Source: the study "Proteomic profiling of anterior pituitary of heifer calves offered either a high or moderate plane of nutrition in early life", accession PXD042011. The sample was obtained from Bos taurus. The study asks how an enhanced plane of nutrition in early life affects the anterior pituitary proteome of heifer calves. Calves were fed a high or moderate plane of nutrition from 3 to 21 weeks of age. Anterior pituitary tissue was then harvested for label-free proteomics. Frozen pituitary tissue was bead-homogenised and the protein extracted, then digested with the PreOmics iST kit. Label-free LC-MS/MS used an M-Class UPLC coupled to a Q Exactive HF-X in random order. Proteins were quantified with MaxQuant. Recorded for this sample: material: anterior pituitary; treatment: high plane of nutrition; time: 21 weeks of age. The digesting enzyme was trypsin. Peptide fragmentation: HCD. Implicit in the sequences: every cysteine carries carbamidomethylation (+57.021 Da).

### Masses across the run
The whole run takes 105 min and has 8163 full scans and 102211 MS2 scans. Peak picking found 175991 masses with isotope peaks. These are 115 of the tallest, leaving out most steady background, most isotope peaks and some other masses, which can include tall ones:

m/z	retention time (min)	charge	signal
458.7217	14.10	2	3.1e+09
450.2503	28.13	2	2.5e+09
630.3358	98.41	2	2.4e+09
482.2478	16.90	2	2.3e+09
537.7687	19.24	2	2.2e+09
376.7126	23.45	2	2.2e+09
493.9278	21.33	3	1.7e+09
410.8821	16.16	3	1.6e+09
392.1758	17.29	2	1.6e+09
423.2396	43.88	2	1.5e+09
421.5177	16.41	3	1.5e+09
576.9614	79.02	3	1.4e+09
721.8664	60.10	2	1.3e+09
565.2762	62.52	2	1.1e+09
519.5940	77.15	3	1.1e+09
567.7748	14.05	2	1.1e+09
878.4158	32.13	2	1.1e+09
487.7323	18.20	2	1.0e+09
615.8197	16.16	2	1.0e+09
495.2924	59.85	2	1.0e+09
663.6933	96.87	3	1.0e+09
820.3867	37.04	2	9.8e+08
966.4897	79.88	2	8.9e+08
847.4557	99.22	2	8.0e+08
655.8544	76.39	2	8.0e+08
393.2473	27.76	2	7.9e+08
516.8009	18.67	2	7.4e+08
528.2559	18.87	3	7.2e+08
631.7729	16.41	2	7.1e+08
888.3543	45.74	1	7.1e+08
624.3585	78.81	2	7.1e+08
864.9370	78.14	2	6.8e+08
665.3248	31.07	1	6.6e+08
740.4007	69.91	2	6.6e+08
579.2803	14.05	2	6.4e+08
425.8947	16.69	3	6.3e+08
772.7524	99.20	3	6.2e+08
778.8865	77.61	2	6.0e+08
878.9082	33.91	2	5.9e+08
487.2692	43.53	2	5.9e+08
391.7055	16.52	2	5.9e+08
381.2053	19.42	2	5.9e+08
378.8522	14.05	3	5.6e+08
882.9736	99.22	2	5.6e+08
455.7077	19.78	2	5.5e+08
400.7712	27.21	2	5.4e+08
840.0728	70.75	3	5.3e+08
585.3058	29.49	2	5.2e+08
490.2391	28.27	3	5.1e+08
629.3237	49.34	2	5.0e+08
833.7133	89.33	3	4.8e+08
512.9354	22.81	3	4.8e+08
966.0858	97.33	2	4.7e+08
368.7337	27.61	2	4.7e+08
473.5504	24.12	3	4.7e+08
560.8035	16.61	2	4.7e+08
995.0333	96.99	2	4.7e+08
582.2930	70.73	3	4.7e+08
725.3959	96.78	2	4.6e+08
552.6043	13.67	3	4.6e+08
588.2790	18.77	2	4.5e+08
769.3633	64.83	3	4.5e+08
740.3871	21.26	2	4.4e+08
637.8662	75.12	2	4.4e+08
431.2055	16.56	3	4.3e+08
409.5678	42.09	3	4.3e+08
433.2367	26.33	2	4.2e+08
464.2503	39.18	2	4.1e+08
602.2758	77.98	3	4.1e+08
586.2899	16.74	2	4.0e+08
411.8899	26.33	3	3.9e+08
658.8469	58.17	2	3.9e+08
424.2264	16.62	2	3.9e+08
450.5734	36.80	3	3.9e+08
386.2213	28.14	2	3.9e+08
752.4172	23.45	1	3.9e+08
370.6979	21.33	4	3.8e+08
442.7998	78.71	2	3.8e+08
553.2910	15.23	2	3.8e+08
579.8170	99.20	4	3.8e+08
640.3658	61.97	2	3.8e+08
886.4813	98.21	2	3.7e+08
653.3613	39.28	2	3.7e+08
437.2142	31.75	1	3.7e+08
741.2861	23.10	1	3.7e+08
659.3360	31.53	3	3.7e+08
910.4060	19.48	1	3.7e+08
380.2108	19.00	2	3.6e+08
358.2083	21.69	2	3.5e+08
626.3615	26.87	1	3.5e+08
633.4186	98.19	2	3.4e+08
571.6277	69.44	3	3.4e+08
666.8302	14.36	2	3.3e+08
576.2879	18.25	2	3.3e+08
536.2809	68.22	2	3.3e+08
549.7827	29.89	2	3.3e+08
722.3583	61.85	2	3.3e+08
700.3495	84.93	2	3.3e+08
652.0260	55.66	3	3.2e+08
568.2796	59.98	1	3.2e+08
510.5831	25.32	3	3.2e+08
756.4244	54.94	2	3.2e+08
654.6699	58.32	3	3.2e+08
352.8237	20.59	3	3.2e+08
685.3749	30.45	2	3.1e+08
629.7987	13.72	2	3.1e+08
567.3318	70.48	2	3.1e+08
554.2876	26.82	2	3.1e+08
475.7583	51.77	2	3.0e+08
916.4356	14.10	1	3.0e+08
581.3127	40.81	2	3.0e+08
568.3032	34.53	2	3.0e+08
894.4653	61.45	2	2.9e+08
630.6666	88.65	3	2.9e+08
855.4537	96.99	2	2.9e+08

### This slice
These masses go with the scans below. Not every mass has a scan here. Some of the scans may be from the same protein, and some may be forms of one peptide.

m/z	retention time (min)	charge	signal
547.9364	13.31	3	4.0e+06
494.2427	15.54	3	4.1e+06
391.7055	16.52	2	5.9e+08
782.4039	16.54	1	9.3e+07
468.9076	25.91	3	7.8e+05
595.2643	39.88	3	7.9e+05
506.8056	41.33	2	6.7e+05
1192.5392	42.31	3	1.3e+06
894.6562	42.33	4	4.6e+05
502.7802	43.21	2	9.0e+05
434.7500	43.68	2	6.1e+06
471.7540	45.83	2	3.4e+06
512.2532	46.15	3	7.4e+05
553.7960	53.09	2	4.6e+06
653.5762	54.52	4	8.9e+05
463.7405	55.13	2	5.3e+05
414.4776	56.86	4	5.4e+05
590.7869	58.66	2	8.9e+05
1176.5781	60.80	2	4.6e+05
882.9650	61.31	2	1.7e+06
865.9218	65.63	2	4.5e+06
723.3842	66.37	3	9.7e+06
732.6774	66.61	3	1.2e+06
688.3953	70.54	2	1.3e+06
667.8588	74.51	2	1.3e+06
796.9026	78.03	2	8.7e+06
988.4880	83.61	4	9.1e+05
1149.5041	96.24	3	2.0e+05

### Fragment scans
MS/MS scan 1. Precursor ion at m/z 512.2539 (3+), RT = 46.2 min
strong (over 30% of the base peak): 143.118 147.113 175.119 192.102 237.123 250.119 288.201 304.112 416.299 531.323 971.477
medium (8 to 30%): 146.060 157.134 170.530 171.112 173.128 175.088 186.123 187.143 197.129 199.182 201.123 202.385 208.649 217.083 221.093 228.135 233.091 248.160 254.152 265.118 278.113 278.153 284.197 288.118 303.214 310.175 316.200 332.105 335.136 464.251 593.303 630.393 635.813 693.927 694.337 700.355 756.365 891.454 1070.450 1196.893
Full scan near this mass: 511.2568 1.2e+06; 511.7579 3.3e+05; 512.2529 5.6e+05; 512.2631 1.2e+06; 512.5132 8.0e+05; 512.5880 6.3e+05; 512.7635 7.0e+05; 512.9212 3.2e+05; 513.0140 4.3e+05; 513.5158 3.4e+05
Marked peaks: 147.11 = y1 +K, 278.15 = y2 +M, 464.25 = y4 +SV, 593.30 = y5 +E, 756.37 = y6 +Y, 971.48 = y8 +SK, 635.81 = y11^2 +DAI, 265.12 = b2 +YT, 237.12 = a2
Peptide call: YTDAISKYESVMK - 99%
Protein: DnaJ homolog subfamily C member 3 (DNAJC3, Q27968)

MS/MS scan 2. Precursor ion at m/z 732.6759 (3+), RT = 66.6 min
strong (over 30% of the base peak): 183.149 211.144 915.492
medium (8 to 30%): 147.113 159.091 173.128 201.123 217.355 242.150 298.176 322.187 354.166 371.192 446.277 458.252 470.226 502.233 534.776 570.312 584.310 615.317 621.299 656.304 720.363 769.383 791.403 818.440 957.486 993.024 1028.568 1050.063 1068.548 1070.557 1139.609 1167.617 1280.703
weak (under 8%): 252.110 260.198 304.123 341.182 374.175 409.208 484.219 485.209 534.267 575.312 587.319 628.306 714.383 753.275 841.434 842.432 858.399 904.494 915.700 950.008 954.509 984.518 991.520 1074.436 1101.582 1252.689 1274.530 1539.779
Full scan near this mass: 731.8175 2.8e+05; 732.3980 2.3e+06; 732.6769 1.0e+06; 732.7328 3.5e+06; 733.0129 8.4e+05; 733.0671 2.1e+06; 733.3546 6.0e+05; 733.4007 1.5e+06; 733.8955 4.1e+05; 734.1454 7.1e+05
Marked peaks: 322.19 = y2 +FR, 534.27 = y4 +PD, 621.30 = y5 +S, 720.36 = y6 +V, 791.40 = y7 +A, 904.49 = y8 +L, 991.52 = y9 +S, 201.12 = b2 +TV, 1274.53 = b12-H2O, 173.13 = a2
Peptide call: TVFVGHTGDCMSLAVSPDFR - 90%
Protein: G protein subunit beta 3 (GNB3, A0AAA9ST18)

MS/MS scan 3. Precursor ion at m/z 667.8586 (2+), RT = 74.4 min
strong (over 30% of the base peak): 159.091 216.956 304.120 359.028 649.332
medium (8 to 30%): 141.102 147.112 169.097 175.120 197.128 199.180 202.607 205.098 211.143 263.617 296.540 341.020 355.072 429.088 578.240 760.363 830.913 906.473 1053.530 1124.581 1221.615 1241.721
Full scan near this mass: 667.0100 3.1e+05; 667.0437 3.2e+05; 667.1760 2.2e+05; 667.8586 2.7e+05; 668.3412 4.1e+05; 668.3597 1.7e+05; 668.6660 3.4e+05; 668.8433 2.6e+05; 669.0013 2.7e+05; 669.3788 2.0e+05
Marked peaks: 175.12 = y1 +R, 649.33 = y5, 906.47 = y8 +GSI, 1053.53 = y9 +F, 1124.58 = y10 +A, 1221.62 = y11 +P, 211.14 = b2 +IP
Peptide call: IPAFGSIPTEFR - 99%
Protein: Xanthine dehydrogenase/oxidase (XDH, P80457)

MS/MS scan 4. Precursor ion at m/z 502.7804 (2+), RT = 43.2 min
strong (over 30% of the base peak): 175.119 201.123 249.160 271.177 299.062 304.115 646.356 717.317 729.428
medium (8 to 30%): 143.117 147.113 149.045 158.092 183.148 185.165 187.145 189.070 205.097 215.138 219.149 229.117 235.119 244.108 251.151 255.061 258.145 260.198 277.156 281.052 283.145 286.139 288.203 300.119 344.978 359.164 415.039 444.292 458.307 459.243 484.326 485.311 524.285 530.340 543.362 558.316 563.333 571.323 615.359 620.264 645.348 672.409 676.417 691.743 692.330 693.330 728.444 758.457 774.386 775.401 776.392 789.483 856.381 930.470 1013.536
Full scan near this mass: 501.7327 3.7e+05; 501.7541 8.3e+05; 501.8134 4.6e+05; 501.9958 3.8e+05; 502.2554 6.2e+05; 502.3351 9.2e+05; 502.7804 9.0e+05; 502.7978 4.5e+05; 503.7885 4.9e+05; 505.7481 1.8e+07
Marked peaks: 175.12 = y1 +R, 444.29 = y4 +AVV, 543.36 = y5 +V, 672.41 = y6 +E, 729.43 = y7 +G, 158.09 = y1-NH3
Peptide call: GAFGEVAVVR - 90%
Protein: Serine/threonine-protein kinase MRCK gamma (CDC42BPG, A0A3Q1MA37)

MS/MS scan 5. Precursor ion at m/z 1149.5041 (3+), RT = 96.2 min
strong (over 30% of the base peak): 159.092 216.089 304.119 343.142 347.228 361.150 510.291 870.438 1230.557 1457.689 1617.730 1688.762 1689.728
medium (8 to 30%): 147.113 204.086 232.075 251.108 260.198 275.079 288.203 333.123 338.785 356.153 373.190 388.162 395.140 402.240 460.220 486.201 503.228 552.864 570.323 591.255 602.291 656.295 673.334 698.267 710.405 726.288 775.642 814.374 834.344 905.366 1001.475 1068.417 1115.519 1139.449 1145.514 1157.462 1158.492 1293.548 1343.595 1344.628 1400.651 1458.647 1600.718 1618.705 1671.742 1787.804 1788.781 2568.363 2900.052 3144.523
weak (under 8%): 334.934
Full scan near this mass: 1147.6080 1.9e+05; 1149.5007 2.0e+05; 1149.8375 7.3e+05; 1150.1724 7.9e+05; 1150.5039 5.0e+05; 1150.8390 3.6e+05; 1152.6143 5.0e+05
Marked peaks: 147.11 = y1 +K, 260.20 = y2 +L, 347.23 = y3 +S, 510.29 = y4 +Y, 710.41 = y6 +SI, 870.44 = y7 +C, 1001.48 = y8 +M, 1115.52 = y9 +N, 1230.56 = y10 +D, 1400.65 = y12 +GL, 1457.69 = y13 +G, 1617.73 = y14 +C, 1688.76 = y15 +A, 1787.80 = y16 +V, 1145.51 = y21^2, 361.15 = b3 +SSW, 460.22 = b4 +V, 591.26 = b5 +M, 1157.46 = b10, 1671.74 = y15-NH3, 343.14 = b3-H2O, 905.37 = b8-H2O, 1068.42 = b9-H2O, 1139.45 = b10-H2O, 232.08 = internal CA, 275.08 = internal CGG, 333.12 = internal TCA, 388.16 = internal VACG, 395.14 = internal CAY, 503.23 = internal PSGNF, 602.29 = internal PSGNFV, 159.09 = imm. W
Peptide call: SSWVMTCAYAPSGNFVACGGLDNMCSIYSLK - 99%
Protein: G protein subunit beta 3 (GNB3, A0AAA9ST18)

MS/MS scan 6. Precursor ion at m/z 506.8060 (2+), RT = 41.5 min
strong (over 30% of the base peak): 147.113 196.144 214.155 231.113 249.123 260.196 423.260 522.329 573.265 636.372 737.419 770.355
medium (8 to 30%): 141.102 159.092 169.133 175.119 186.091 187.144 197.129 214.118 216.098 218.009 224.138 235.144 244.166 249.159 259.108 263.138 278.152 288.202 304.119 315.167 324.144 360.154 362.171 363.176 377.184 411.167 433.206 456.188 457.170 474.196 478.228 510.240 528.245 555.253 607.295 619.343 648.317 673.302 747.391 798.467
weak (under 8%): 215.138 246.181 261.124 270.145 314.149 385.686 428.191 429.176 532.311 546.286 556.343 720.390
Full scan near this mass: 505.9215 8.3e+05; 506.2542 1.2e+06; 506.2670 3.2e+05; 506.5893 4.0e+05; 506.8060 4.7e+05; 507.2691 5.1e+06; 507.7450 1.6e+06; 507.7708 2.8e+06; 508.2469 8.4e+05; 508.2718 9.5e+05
Marked peaks: 147.11 = y1 +K, 244.17 = y2 +P, 556.34 = y6, 798.47 = y8 +EI, 215.14 = b2 +LT, 197.13 = b2-H2O, 187.14 = a2
Peptide call: LTEILAGAPK - 90%
Protein: Ribosome quality control complex subunit NEMF (NEMF, A0A3Q1MSI2)

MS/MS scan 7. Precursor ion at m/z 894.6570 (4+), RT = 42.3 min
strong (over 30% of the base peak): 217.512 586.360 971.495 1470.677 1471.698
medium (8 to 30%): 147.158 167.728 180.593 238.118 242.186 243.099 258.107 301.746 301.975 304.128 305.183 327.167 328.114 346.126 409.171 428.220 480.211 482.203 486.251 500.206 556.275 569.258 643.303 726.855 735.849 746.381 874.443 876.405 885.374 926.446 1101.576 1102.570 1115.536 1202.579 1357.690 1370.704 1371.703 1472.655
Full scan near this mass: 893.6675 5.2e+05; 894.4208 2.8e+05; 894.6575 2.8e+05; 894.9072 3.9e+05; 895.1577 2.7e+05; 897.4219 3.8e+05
Marked peaks: 305.18 = y3 +GTK, 586.36 = y6 +PAL, 746.38 = y7 +C, 874.44 = y9 +GA, 971.50 = y10 +P, 486.25 = y10^2, 1115.54 = y12 +GS, 1202.58 = y13 +S, 1470.68 = y17, 735.85 = y17^2, 243.10 = b2 +[Acetyl]-AE, 569.26 = b6, 726.86 = y17-H2O^2, 409.17 = b4-H2O, 480.21 = b5-H2O, 258.11 = internal GAE, 327.17 = internal PSAA, 556.28 = internal PSAATQ
Peptide call: [Acetyl]-AEPSAATQSPSVSSSSSGAESSAPGGGSGSPGACPALGTK - 90%
Protein: Isoform 2 of Reticulon-3 (RTN3, Q08D83-2) (or a close relative)

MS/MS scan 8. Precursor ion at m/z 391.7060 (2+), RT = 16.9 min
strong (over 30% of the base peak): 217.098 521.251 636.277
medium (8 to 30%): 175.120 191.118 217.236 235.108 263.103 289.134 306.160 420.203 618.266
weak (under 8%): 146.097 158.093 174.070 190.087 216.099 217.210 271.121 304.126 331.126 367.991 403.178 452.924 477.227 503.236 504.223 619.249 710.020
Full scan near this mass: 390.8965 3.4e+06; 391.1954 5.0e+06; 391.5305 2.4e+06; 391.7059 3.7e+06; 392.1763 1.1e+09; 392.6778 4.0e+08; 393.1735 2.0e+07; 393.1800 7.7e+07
Marked peaks: 420.20 = y4, 235.11 = b2 +FS, 403.18 = y4-NH3, 217.10 = b2-H2O
Peptide call: FSKDTGK - 85%; something unlisted - 15%
Protein: EMAP like 6 (EML6, F1N406)

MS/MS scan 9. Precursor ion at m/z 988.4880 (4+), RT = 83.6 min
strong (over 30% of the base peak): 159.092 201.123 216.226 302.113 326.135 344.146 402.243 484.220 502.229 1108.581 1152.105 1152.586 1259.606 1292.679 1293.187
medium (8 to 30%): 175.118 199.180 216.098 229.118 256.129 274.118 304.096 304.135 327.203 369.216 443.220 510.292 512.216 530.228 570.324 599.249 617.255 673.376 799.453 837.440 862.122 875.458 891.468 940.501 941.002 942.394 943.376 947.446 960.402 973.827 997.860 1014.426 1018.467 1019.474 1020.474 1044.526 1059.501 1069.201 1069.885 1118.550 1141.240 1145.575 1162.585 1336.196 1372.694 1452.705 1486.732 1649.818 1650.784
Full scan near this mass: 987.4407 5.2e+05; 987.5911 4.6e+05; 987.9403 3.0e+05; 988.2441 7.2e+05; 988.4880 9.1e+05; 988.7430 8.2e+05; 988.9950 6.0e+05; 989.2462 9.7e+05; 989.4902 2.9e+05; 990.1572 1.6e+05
Marked peaks: 175.12 = y1 +R, 402.24 = y3 +LN, 799.45 = y14^2, 941.00 = y17^2 +PGE, 1108.58 = y20^2 +PTH, 1152.11 = y21^2 +S, 1292.68 = y24^2 +PAI, 862.12 = y24^3, 1336.20 = y25^2 +S, 973.83 = y27^3 +TF, 1141.24 = y32^3, 229.12 = b2 +EV, 344.15 = b3 +D, 530.23 = b4 +W, 617.26 = b5 +S, 1145.58 = b32^3, 1259.61 = b35^3 +DLN, 326.14 = b3-H2O, 512.22 = b4-H2O, 599.25 = b5-H2O, 943.38 = b8-H2O, 1014.43 = b9-H2O, 1486.73 = b28-NH3^2, 201.12 = a2, 502.23 = a4, 216.10 = internal SQ, 256.13 = internal SPA, 274.12 = internal WS, 302.11 = internal DW, 159.09 = imm. W, 1293.19 = y24^2 13C
Peptide call: EVDWSQN[Deamidated]TATFSPAISPTHPGEGLVLRPLCTADLNR - 30%; EVDWSQNTATFSPAISPTHPGEGLVLRPLCTADLNR at M+1 - 15%; something unlisted - 55%
Either deamidation, or the instrument picked a heavier isotope.
Protein: Glucosamine 6-phosphate N-acetyltransferase (GNPNAT1, Q08DV2), if the peptide is right

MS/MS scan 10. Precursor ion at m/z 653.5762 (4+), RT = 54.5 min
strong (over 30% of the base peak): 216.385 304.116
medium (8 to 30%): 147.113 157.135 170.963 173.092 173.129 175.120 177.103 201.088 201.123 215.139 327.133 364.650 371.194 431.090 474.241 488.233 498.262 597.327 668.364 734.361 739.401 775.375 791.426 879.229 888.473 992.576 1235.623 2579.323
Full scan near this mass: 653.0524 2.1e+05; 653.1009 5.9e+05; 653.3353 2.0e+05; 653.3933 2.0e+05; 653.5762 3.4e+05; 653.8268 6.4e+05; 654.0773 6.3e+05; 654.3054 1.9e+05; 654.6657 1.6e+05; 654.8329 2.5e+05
Marked peaks: 175.12 = y1 +R, 498.26 = y3 +WH, 597.33 = y4 +V, 668.36 = y5 +A, 739.40 = y6 +A, 734.36 = y14^2, 474.24 = b4, 775.38 = b7 +PGF, 888.47 = b8 +L
Peptide call: MKDVPGFLQQSQSSGPGQAAVWHR - 90%
Protein: 26S proteasome non-ATPase regulatory subunit 13 (PSMD13, Q5E964)

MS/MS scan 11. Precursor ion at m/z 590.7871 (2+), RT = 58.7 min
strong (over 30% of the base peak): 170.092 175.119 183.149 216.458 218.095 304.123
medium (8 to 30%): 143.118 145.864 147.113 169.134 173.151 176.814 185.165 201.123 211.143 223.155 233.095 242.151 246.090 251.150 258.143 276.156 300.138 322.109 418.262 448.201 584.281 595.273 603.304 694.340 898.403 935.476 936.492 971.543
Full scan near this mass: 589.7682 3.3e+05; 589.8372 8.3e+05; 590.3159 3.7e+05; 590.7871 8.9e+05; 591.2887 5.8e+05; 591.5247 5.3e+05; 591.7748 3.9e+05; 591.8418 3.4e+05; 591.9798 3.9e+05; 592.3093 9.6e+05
Marked peaks: 147.11 = y1 +K, 276.16 = y2 +E, 448.20 = y4 +GD, 595.27 = y5 +F, 694.34 = y6 +V, 935.48 = y8 +LQ, 246.09 = b2 +NM, 258.14 = y2-H2O, 218.10 = a2
Peptide call: NMLQVFGDEK - 99%
Protein: Palmitoyltransferase (ZDHHC2, G3MXF3)

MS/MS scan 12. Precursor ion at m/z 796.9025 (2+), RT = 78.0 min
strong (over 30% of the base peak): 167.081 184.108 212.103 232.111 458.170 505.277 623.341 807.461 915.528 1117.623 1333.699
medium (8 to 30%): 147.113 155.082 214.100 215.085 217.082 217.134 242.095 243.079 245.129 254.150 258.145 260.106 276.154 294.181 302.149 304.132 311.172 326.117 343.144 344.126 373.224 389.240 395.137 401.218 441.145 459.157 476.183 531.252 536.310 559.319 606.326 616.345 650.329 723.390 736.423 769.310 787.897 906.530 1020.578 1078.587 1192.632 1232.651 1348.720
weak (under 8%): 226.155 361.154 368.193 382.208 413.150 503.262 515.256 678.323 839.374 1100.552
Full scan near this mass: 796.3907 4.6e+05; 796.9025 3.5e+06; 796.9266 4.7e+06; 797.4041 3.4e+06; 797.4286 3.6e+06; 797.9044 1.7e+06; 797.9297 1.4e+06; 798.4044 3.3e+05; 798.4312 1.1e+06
Marked peaks: 147.11 = y1 +K, 276.15 = y2 +E, 389.24 = y3 +L, 536.31 = y4 +F, 623.34 = y5 +S, 736.42 = y6 +L, 807.46 = y7 +A, 906.53 = y8 +V, 1020.58 = y9 +N, 1117.62 = y10 +P, 559.32 = y10^2, 1232.65 = y11 +D, 1333.70 = y12 +T, 260.11 = b2 +QM, 361.15 = b3 +T, 476.18 = b4 +D, 258.15 = y2-H2O, 242.10 = b2-H2O, 243.08 = b2-NH3, 343.14 = b3-H2O, 344.13 = b3-NH3, 458.17 = b4-H2O, 459.16 = b4-NH3, 839.37 = b8-H2O, 232.11 = a2, 787.90 = parent-H2O^2, 184.11 = internal PN-CO, 212.10 = internal PN, 217.08 = internal TD, 311.17 = internal PNV, 382.21 = internal PNVA
Peptide call: QMTDPNVALSFLEK - 99%
Protein: 26S proteasome non-ATPase regulatory subunit 13 (PSMD13, Q5E964)

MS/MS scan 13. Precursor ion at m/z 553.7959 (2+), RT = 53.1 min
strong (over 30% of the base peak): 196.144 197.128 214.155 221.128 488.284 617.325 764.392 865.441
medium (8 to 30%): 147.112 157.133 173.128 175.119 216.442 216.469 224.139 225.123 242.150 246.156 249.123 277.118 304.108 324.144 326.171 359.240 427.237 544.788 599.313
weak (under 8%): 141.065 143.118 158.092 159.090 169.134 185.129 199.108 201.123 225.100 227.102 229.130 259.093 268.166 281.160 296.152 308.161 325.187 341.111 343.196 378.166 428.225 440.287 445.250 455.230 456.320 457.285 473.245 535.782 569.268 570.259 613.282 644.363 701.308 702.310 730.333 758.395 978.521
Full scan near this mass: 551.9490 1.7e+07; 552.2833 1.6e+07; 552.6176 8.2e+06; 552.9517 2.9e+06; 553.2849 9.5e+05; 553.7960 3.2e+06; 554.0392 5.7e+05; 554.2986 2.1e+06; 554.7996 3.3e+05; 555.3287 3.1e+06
Marked peaks: 175.12 = y1 +R, 246.16 = y2 +A, 359.24 = y3 +I, 488.28 = y4 +E, 617.33 = y5 +E, 764.39 = y6 +F, 865.44 = y7 +T, 978.52 = y8 +L, 242.15 = b2 +QL, 343.20 = b3 +T, 158.09 = y1-NH3, 229.13 = y2-NH3, 599.31 = y5-H2O, 224.14 = b2-H2O, 225.12 = b2-NH3, 325.19 = b3-H2O, 326.17 = b3-NH3, 730.33 = b6-H2O, 214.16 = a2, 544.79 = parent-H2O^2, 157.13 = internal IA-CO, 185.13 = internal IA, 221.13 = internal TF-CO, 249.12 = internal TF, 259.09 = internal EE, 277.12 = internal FE, 378.17 = internal TFE
Peptide call: QLTFEEIAR - 99%
Protein: 26S proteasome non-ATPase regulatory subunit 13 (PSMD13, Q5E964)

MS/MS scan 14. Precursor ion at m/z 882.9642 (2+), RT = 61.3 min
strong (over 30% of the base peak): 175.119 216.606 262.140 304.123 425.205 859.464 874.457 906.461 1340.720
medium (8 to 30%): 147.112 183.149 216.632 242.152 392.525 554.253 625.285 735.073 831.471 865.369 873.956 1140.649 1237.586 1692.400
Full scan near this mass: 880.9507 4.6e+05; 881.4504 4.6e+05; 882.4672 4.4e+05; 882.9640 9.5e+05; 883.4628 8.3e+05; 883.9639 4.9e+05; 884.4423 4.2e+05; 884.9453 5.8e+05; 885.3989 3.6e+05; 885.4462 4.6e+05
Marked peaks: 147.11 = y1 +K, 262.14 = y2 +D, 425.21 = y3 +Y, 554.25 = y4 +E, 625.29 = y5 +A, 906.46 = y8 +PLA, 859.46 = b7, 1140.65 = b10 +PLA, 1340.72 = b12 +AE, 831.47 = a7, 873.96 = parent-H2O^2, 874.46 = parent-NH3^2
Peptide call: FAREEIIPLAAEYDK - 90%
Protein: Medium-chain specific acyl-CoA dehydrogenase, mitochondrial (ACADM, Q3SZB4)

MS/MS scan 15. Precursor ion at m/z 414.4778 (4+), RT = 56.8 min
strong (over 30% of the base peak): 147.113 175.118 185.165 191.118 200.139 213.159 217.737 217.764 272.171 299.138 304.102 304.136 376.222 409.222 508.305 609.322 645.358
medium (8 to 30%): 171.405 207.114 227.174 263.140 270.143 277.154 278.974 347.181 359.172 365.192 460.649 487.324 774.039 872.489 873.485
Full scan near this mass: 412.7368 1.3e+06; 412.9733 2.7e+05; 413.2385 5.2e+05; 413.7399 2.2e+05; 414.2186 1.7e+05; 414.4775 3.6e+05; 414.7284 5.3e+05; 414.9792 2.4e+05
Marked peaks: 175.12 = y1 +R, 272.17 = y2 +P, 645.36 = y5 +HVH, 872.49 = y7 +NI, 213.16 = b2 +IV, 376.22 = b3 +Y, 185.17 = a2, 359.17 = internal LMN, 365.19 = internal NIH, 873.49 = y7 13C
Peptide call: IVYYLMNIHVHPR - 99%
Protein: 6-phosphofructo-2-kinase/fructose-2,6-bisphosphatase 2 (PFKFB2, P26285)

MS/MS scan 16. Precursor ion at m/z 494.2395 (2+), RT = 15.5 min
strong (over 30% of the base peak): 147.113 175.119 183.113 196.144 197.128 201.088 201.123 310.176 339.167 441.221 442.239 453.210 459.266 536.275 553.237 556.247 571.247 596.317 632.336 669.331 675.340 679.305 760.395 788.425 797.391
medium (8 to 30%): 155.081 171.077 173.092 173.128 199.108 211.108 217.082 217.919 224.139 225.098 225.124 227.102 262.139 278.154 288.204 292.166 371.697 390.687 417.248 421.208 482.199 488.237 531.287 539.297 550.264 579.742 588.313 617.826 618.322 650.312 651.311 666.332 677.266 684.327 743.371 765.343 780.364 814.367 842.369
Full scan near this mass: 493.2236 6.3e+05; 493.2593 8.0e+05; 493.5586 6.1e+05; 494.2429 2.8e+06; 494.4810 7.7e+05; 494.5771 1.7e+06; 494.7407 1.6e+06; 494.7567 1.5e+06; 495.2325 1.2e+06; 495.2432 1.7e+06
Marked peaks: 175.12 = y1 +R, 417.25 = y3 +LE, 531.29 = y4 +N, 571.25 = b5, 684.33 = b6 +L, 553.24 = b5-H2O
Peptide call: TEEPNLER - 30%; something unlisted - 70%
Protein: Testis-specific protein 10-interacting protein (TSGA10IP, A5D7I0), if the peptide is right
Another precursor seems to contribute: HSSTSALQLDHER (3+, m/z 494.24): 225.10 = b2, 441.22 = y3, 556.25 = y4, 669.33 = y5, 797.39 = y6

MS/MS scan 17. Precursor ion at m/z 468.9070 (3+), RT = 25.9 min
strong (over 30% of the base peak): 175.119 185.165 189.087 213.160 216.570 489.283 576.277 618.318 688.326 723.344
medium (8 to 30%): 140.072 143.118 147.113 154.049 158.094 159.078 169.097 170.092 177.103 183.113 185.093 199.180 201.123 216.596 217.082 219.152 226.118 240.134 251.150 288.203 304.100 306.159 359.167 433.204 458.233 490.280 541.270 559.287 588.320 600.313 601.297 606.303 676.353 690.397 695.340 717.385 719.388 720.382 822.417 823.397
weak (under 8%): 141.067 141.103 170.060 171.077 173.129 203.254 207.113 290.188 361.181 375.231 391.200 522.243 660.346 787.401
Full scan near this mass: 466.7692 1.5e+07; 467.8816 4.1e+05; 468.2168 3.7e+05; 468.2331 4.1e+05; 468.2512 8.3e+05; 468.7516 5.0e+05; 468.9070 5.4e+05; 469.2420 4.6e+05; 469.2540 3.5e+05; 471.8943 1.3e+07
Marked peaks: 175.12 = y1 +R, 288.20 = y2 +L, 375.23 = y3 +S, 489.28 = y4 +N, 618.32 = y5 +E, 717.39 = y6 +V, 359.17 = b3 +SRD, 458.23 = b4 +V, 559.29 = b5 +T, 688.33 = b6 +E, 787.40 = b7 +V, 158.09 = y1-NH3, 600.31 = y5-H2O, 601.30 = y5-NH3, 541.27 = b5-H2O
Peptide call: SRDVTEVENSLR - 99%
Protein: Complement C2 (C2, Q3SYW2)

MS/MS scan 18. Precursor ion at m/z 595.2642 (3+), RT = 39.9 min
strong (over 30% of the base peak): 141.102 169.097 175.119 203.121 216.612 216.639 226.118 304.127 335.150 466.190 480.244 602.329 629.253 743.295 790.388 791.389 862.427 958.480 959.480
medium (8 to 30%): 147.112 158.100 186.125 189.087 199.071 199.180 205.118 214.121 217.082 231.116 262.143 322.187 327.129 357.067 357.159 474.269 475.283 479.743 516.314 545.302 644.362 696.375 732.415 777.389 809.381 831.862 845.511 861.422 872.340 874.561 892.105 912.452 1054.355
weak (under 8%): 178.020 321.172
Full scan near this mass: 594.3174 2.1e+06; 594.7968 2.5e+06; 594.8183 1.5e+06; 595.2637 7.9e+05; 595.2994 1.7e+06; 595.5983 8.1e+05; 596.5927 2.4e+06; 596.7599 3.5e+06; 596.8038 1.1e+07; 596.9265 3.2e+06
Marked peaks: 175.12 = y1 +R, 335.15 = y2 +C, 466.19 = y3 +M, 629.25 = y4 +Y, 743.30 = y5 +N, 872.34 = y6 +E, 696.38 = b6, 912.45 = b8 +SE
Peptide call: KFGYTVSEENYMCR - 99%
Protein: Glucosamine 6-phosphate N-acetyltransferase (GNPNAT1, Q08DV2)
Another precursor seems to contribute: MVPAGMGAGLER (2+, m/z 594.80): 231.12 = b2, 474.27 = y4, 545.30 = y5, 602.33 = y6, 790.39 = y8, 861.42 = y9, 958.48 = y10

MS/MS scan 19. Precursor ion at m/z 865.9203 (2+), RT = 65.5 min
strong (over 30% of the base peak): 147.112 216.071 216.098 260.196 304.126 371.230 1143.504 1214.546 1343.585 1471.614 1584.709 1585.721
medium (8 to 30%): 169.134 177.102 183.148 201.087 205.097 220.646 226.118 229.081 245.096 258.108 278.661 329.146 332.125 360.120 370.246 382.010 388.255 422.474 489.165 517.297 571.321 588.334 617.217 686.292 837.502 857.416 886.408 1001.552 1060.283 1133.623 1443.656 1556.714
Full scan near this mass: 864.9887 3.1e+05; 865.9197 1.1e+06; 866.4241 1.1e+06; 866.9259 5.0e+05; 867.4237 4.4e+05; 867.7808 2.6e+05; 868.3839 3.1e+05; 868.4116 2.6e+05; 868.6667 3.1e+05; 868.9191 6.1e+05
Marked peaks: 147.11 = y1 +K, 260.20 = y2 +L, 388.26 = y3 +Q, 517.30 = y4 +E, 588.33 = y5 +A, 229.08 = b2 +[Acetyl]-GE, 360.12 = b3 +M, 489.17 = b4 +E, 617.22 = b5 +Q, 886.41 = b7 +LR, 1143.50 = b9 +QE, 1214.55 = b10 +A, 1343.59 = b11 +E, 370.25 = y3-H2O, 371.23 = y3-NH3, 201.09 = a2, 332.13 = a3, 258.11 = internal EQ, 329.15 = internal QEA
Peptide call: [Acetyl]-GEMEQLRQEAEQLK - 99%
Protein: G protein subunit beta 3 (GNB3, A0AAA9ST18)

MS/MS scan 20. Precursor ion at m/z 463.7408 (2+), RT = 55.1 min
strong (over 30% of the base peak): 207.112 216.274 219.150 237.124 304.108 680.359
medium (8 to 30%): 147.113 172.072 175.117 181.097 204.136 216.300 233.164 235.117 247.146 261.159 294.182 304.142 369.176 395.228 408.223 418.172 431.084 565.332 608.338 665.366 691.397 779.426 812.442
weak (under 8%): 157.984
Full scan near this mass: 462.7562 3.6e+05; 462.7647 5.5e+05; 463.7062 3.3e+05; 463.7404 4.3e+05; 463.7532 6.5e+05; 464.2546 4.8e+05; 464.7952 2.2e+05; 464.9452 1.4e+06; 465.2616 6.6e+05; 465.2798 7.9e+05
Marked peaks: 147.11 = y1 +K, 204.14 = y2 +G, 408.22 = y4 +GF, 261.16 = y5^2 +L, 608.34 = y6 +S, 812.44 = y8 +GF, 172.07 = b2 +NG
Peptide call: NGFSLGFGK - 99%
Protein: Palmitoyltransferase (ZDHHC2, G3MXF3)

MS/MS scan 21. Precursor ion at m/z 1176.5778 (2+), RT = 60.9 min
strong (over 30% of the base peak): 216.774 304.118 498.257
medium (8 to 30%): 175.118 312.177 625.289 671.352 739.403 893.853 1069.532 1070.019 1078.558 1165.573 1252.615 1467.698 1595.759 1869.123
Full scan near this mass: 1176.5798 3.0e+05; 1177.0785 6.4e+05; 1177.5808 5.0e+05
Compared with scan 10, this peptide measures about 259.13 Da lighter. Recurring here: that scan's y1, y3 and y6.
Marked peaks: 175.12 = y1 +R, 312.18 = y2 +H, 498.26 = y3 +W, 739.40 = y6 +AAV, 1078.56 = y10, 1165.57 = y11 +S, 1252.62 = y12 +S, 1467.70 = y14 +SQ, 1595.76 = y15 +Q, 1069.53 = y20^2, 671.35 = internal PGFLQQ
Peptide call: DVPGFLQQSQSSGPGQAAVWHR - 90%
Protein: 26S proteasome non-ATPase regulatory subunit 13 (PSMD13, Q5E964)

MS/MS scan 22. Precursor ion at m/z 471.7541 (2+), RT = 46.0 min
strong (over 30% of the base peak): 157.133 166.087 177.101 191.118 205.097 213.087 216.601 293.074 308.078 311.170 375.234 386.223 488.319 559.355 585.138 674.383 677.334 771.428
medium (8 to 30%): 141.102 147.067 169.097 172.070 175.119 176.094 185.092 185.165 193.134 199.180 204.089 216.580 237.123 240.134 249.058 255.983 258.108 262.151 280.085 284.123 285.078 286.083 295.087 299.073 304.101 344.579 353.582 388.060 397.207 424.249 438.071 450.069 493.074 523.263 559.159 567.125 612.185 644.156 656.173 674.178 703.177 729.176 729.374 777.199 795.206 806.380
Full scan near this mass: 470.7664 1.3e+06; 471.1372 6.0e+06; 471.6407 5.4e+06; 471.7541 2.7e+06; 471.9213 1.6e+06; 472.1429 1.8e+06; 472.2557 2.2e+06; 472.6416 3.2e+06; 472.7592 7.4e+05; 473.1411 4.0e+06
Marked peaks: no ion series assigned
Peptide call: unknown

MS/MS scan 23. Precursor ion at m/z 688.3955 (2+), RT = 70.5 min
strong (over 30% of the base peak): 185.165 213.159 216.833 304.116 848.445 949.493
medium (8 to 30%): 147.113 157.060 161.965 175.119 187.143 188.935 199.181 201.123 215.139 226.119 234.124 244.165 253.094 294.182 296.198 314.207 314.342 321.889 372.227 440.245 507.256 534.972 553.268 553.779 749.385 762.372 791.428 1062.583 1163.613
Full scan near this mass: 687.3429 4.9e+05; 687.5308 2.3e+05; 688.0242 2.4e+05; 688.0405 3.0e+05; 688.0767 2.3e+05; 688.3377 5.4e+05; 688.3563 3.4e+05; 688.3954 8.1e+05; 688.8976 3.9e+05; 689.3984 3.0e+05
Marked peaks: 147.11 = y1 +K, 294.18 = y2 +F, 791.43 = y7, 848.45 = y8 +G, 949.49 = y9 +T, 1062.58 = y10 +I, 213.16 = b2 +IV, 314.21 = b3 +T, 296.20 = b3-H2O, 185.17 = a2, 187.14 = internal TI-CO, 201.12 = internal VT, 215.14 = internal TI
Peptide call: IVTITGPTDAIFK - 99%
Protein: Poly(rC) binding protein 3 (PCBP3, A0A3Q1MTU9)

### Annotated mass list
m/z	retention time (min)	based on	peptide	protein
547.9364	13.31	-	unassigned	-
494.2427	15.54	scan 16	TEEPNLER (only a guess)	TSGA10IP, if the peptide is right
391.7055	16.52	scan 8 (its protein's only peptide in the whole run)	FSKDTGK	EML6 (rests on one peptide)
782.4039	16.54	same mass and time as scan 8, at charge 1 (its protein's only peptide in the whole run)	FSKDTGK	EML6 (rests on one peptide)
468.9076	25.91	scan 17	SRDVTEVENSLR	C2
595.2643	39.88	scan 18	KFGYTVSEENYMCR	GNPNAT1
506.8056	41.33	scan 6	LTEILAGAPK	NEMF
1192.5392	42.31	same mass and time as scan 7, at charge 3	[Acetyl]-AEPSAATQSPSVSSSSSGAESSAPGGGSGSPGACPALGTK	RTN3 (or a close relative)
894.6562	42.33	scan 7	[Acetyl]-AEPSAATQSPSVSSSSSGAESSAPGGGSGSPGACPALGTK	RTN3 (or a close relative)
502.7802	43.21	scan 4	GAFGEVAVVR	CDC42BPG
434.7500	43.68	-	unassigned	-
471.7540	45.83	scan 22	unassigned	-
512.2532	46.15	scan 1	YTDAISKYESVMK	DNAJC3
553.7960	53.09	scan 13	QLTFEEIAR	PSMD13
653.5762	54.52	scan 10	MKDVPGFLQQSQSSGPGQAAVWHR	PSMD13
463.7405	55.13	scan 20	NGFSLGFGK	ZDHHC2
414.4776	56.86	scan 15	IVYYLMNIHVHPR	PFKFB2
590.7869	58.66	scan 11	NMLQVFGDEK	ZDHHC2
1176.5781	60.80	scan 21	DVPGFLQQSQSSGPGQAAVWHR	PSMD13
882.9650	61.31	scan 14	FAREEIIPLAAEYDK	ACADM
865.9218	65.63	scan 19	[Acetyl]-GEMEQLRQEAEQLK	GNB3
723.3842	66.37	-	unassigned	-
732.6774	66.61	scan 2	TVFVGHTGDCMSLAVSPDFR	GNB3
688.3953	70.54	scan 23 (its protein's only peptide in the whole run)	IVTITGPTDAIFK	PCBP3 (rests on one peptide)
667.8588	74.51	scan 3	IPAFGSIPTEFR	XDH
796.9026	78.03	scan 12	QMTDPNVALSFLEK	PSMD13
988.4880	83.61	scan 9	EVDWSQN[Deamidated]TATFSPAISPTHPGEGLVLRPLCTADLNR (only a guess)	GNPNAT1, if the peptide is right
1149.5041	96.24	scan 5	SSWVMTCAYAPSGNFVACGGLDNMCSIYSLK	GNB3

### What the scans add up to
- Scans 2, 5 and 19: 3 peptides of G protein subunit beta 3 (GNB3, A0AAA9ST18). These scans cover residues 29-42, 124-154 and 205-224 of its 367 residues.
- Scans 10, 12, 13 and 21: 4 peptides of 26S proteasome non-ATPase regulatory subunit 13 (PSMD13, Q5E964). These scans cover residues 1-24, 86-99 and 290-298 of its 376 residues.
- Scans 11 and 20: 2 peptides of Palmitoyltransferase (ZDHHC2, G3MXF3). These scans cover residues 257-275 of its 366 residues.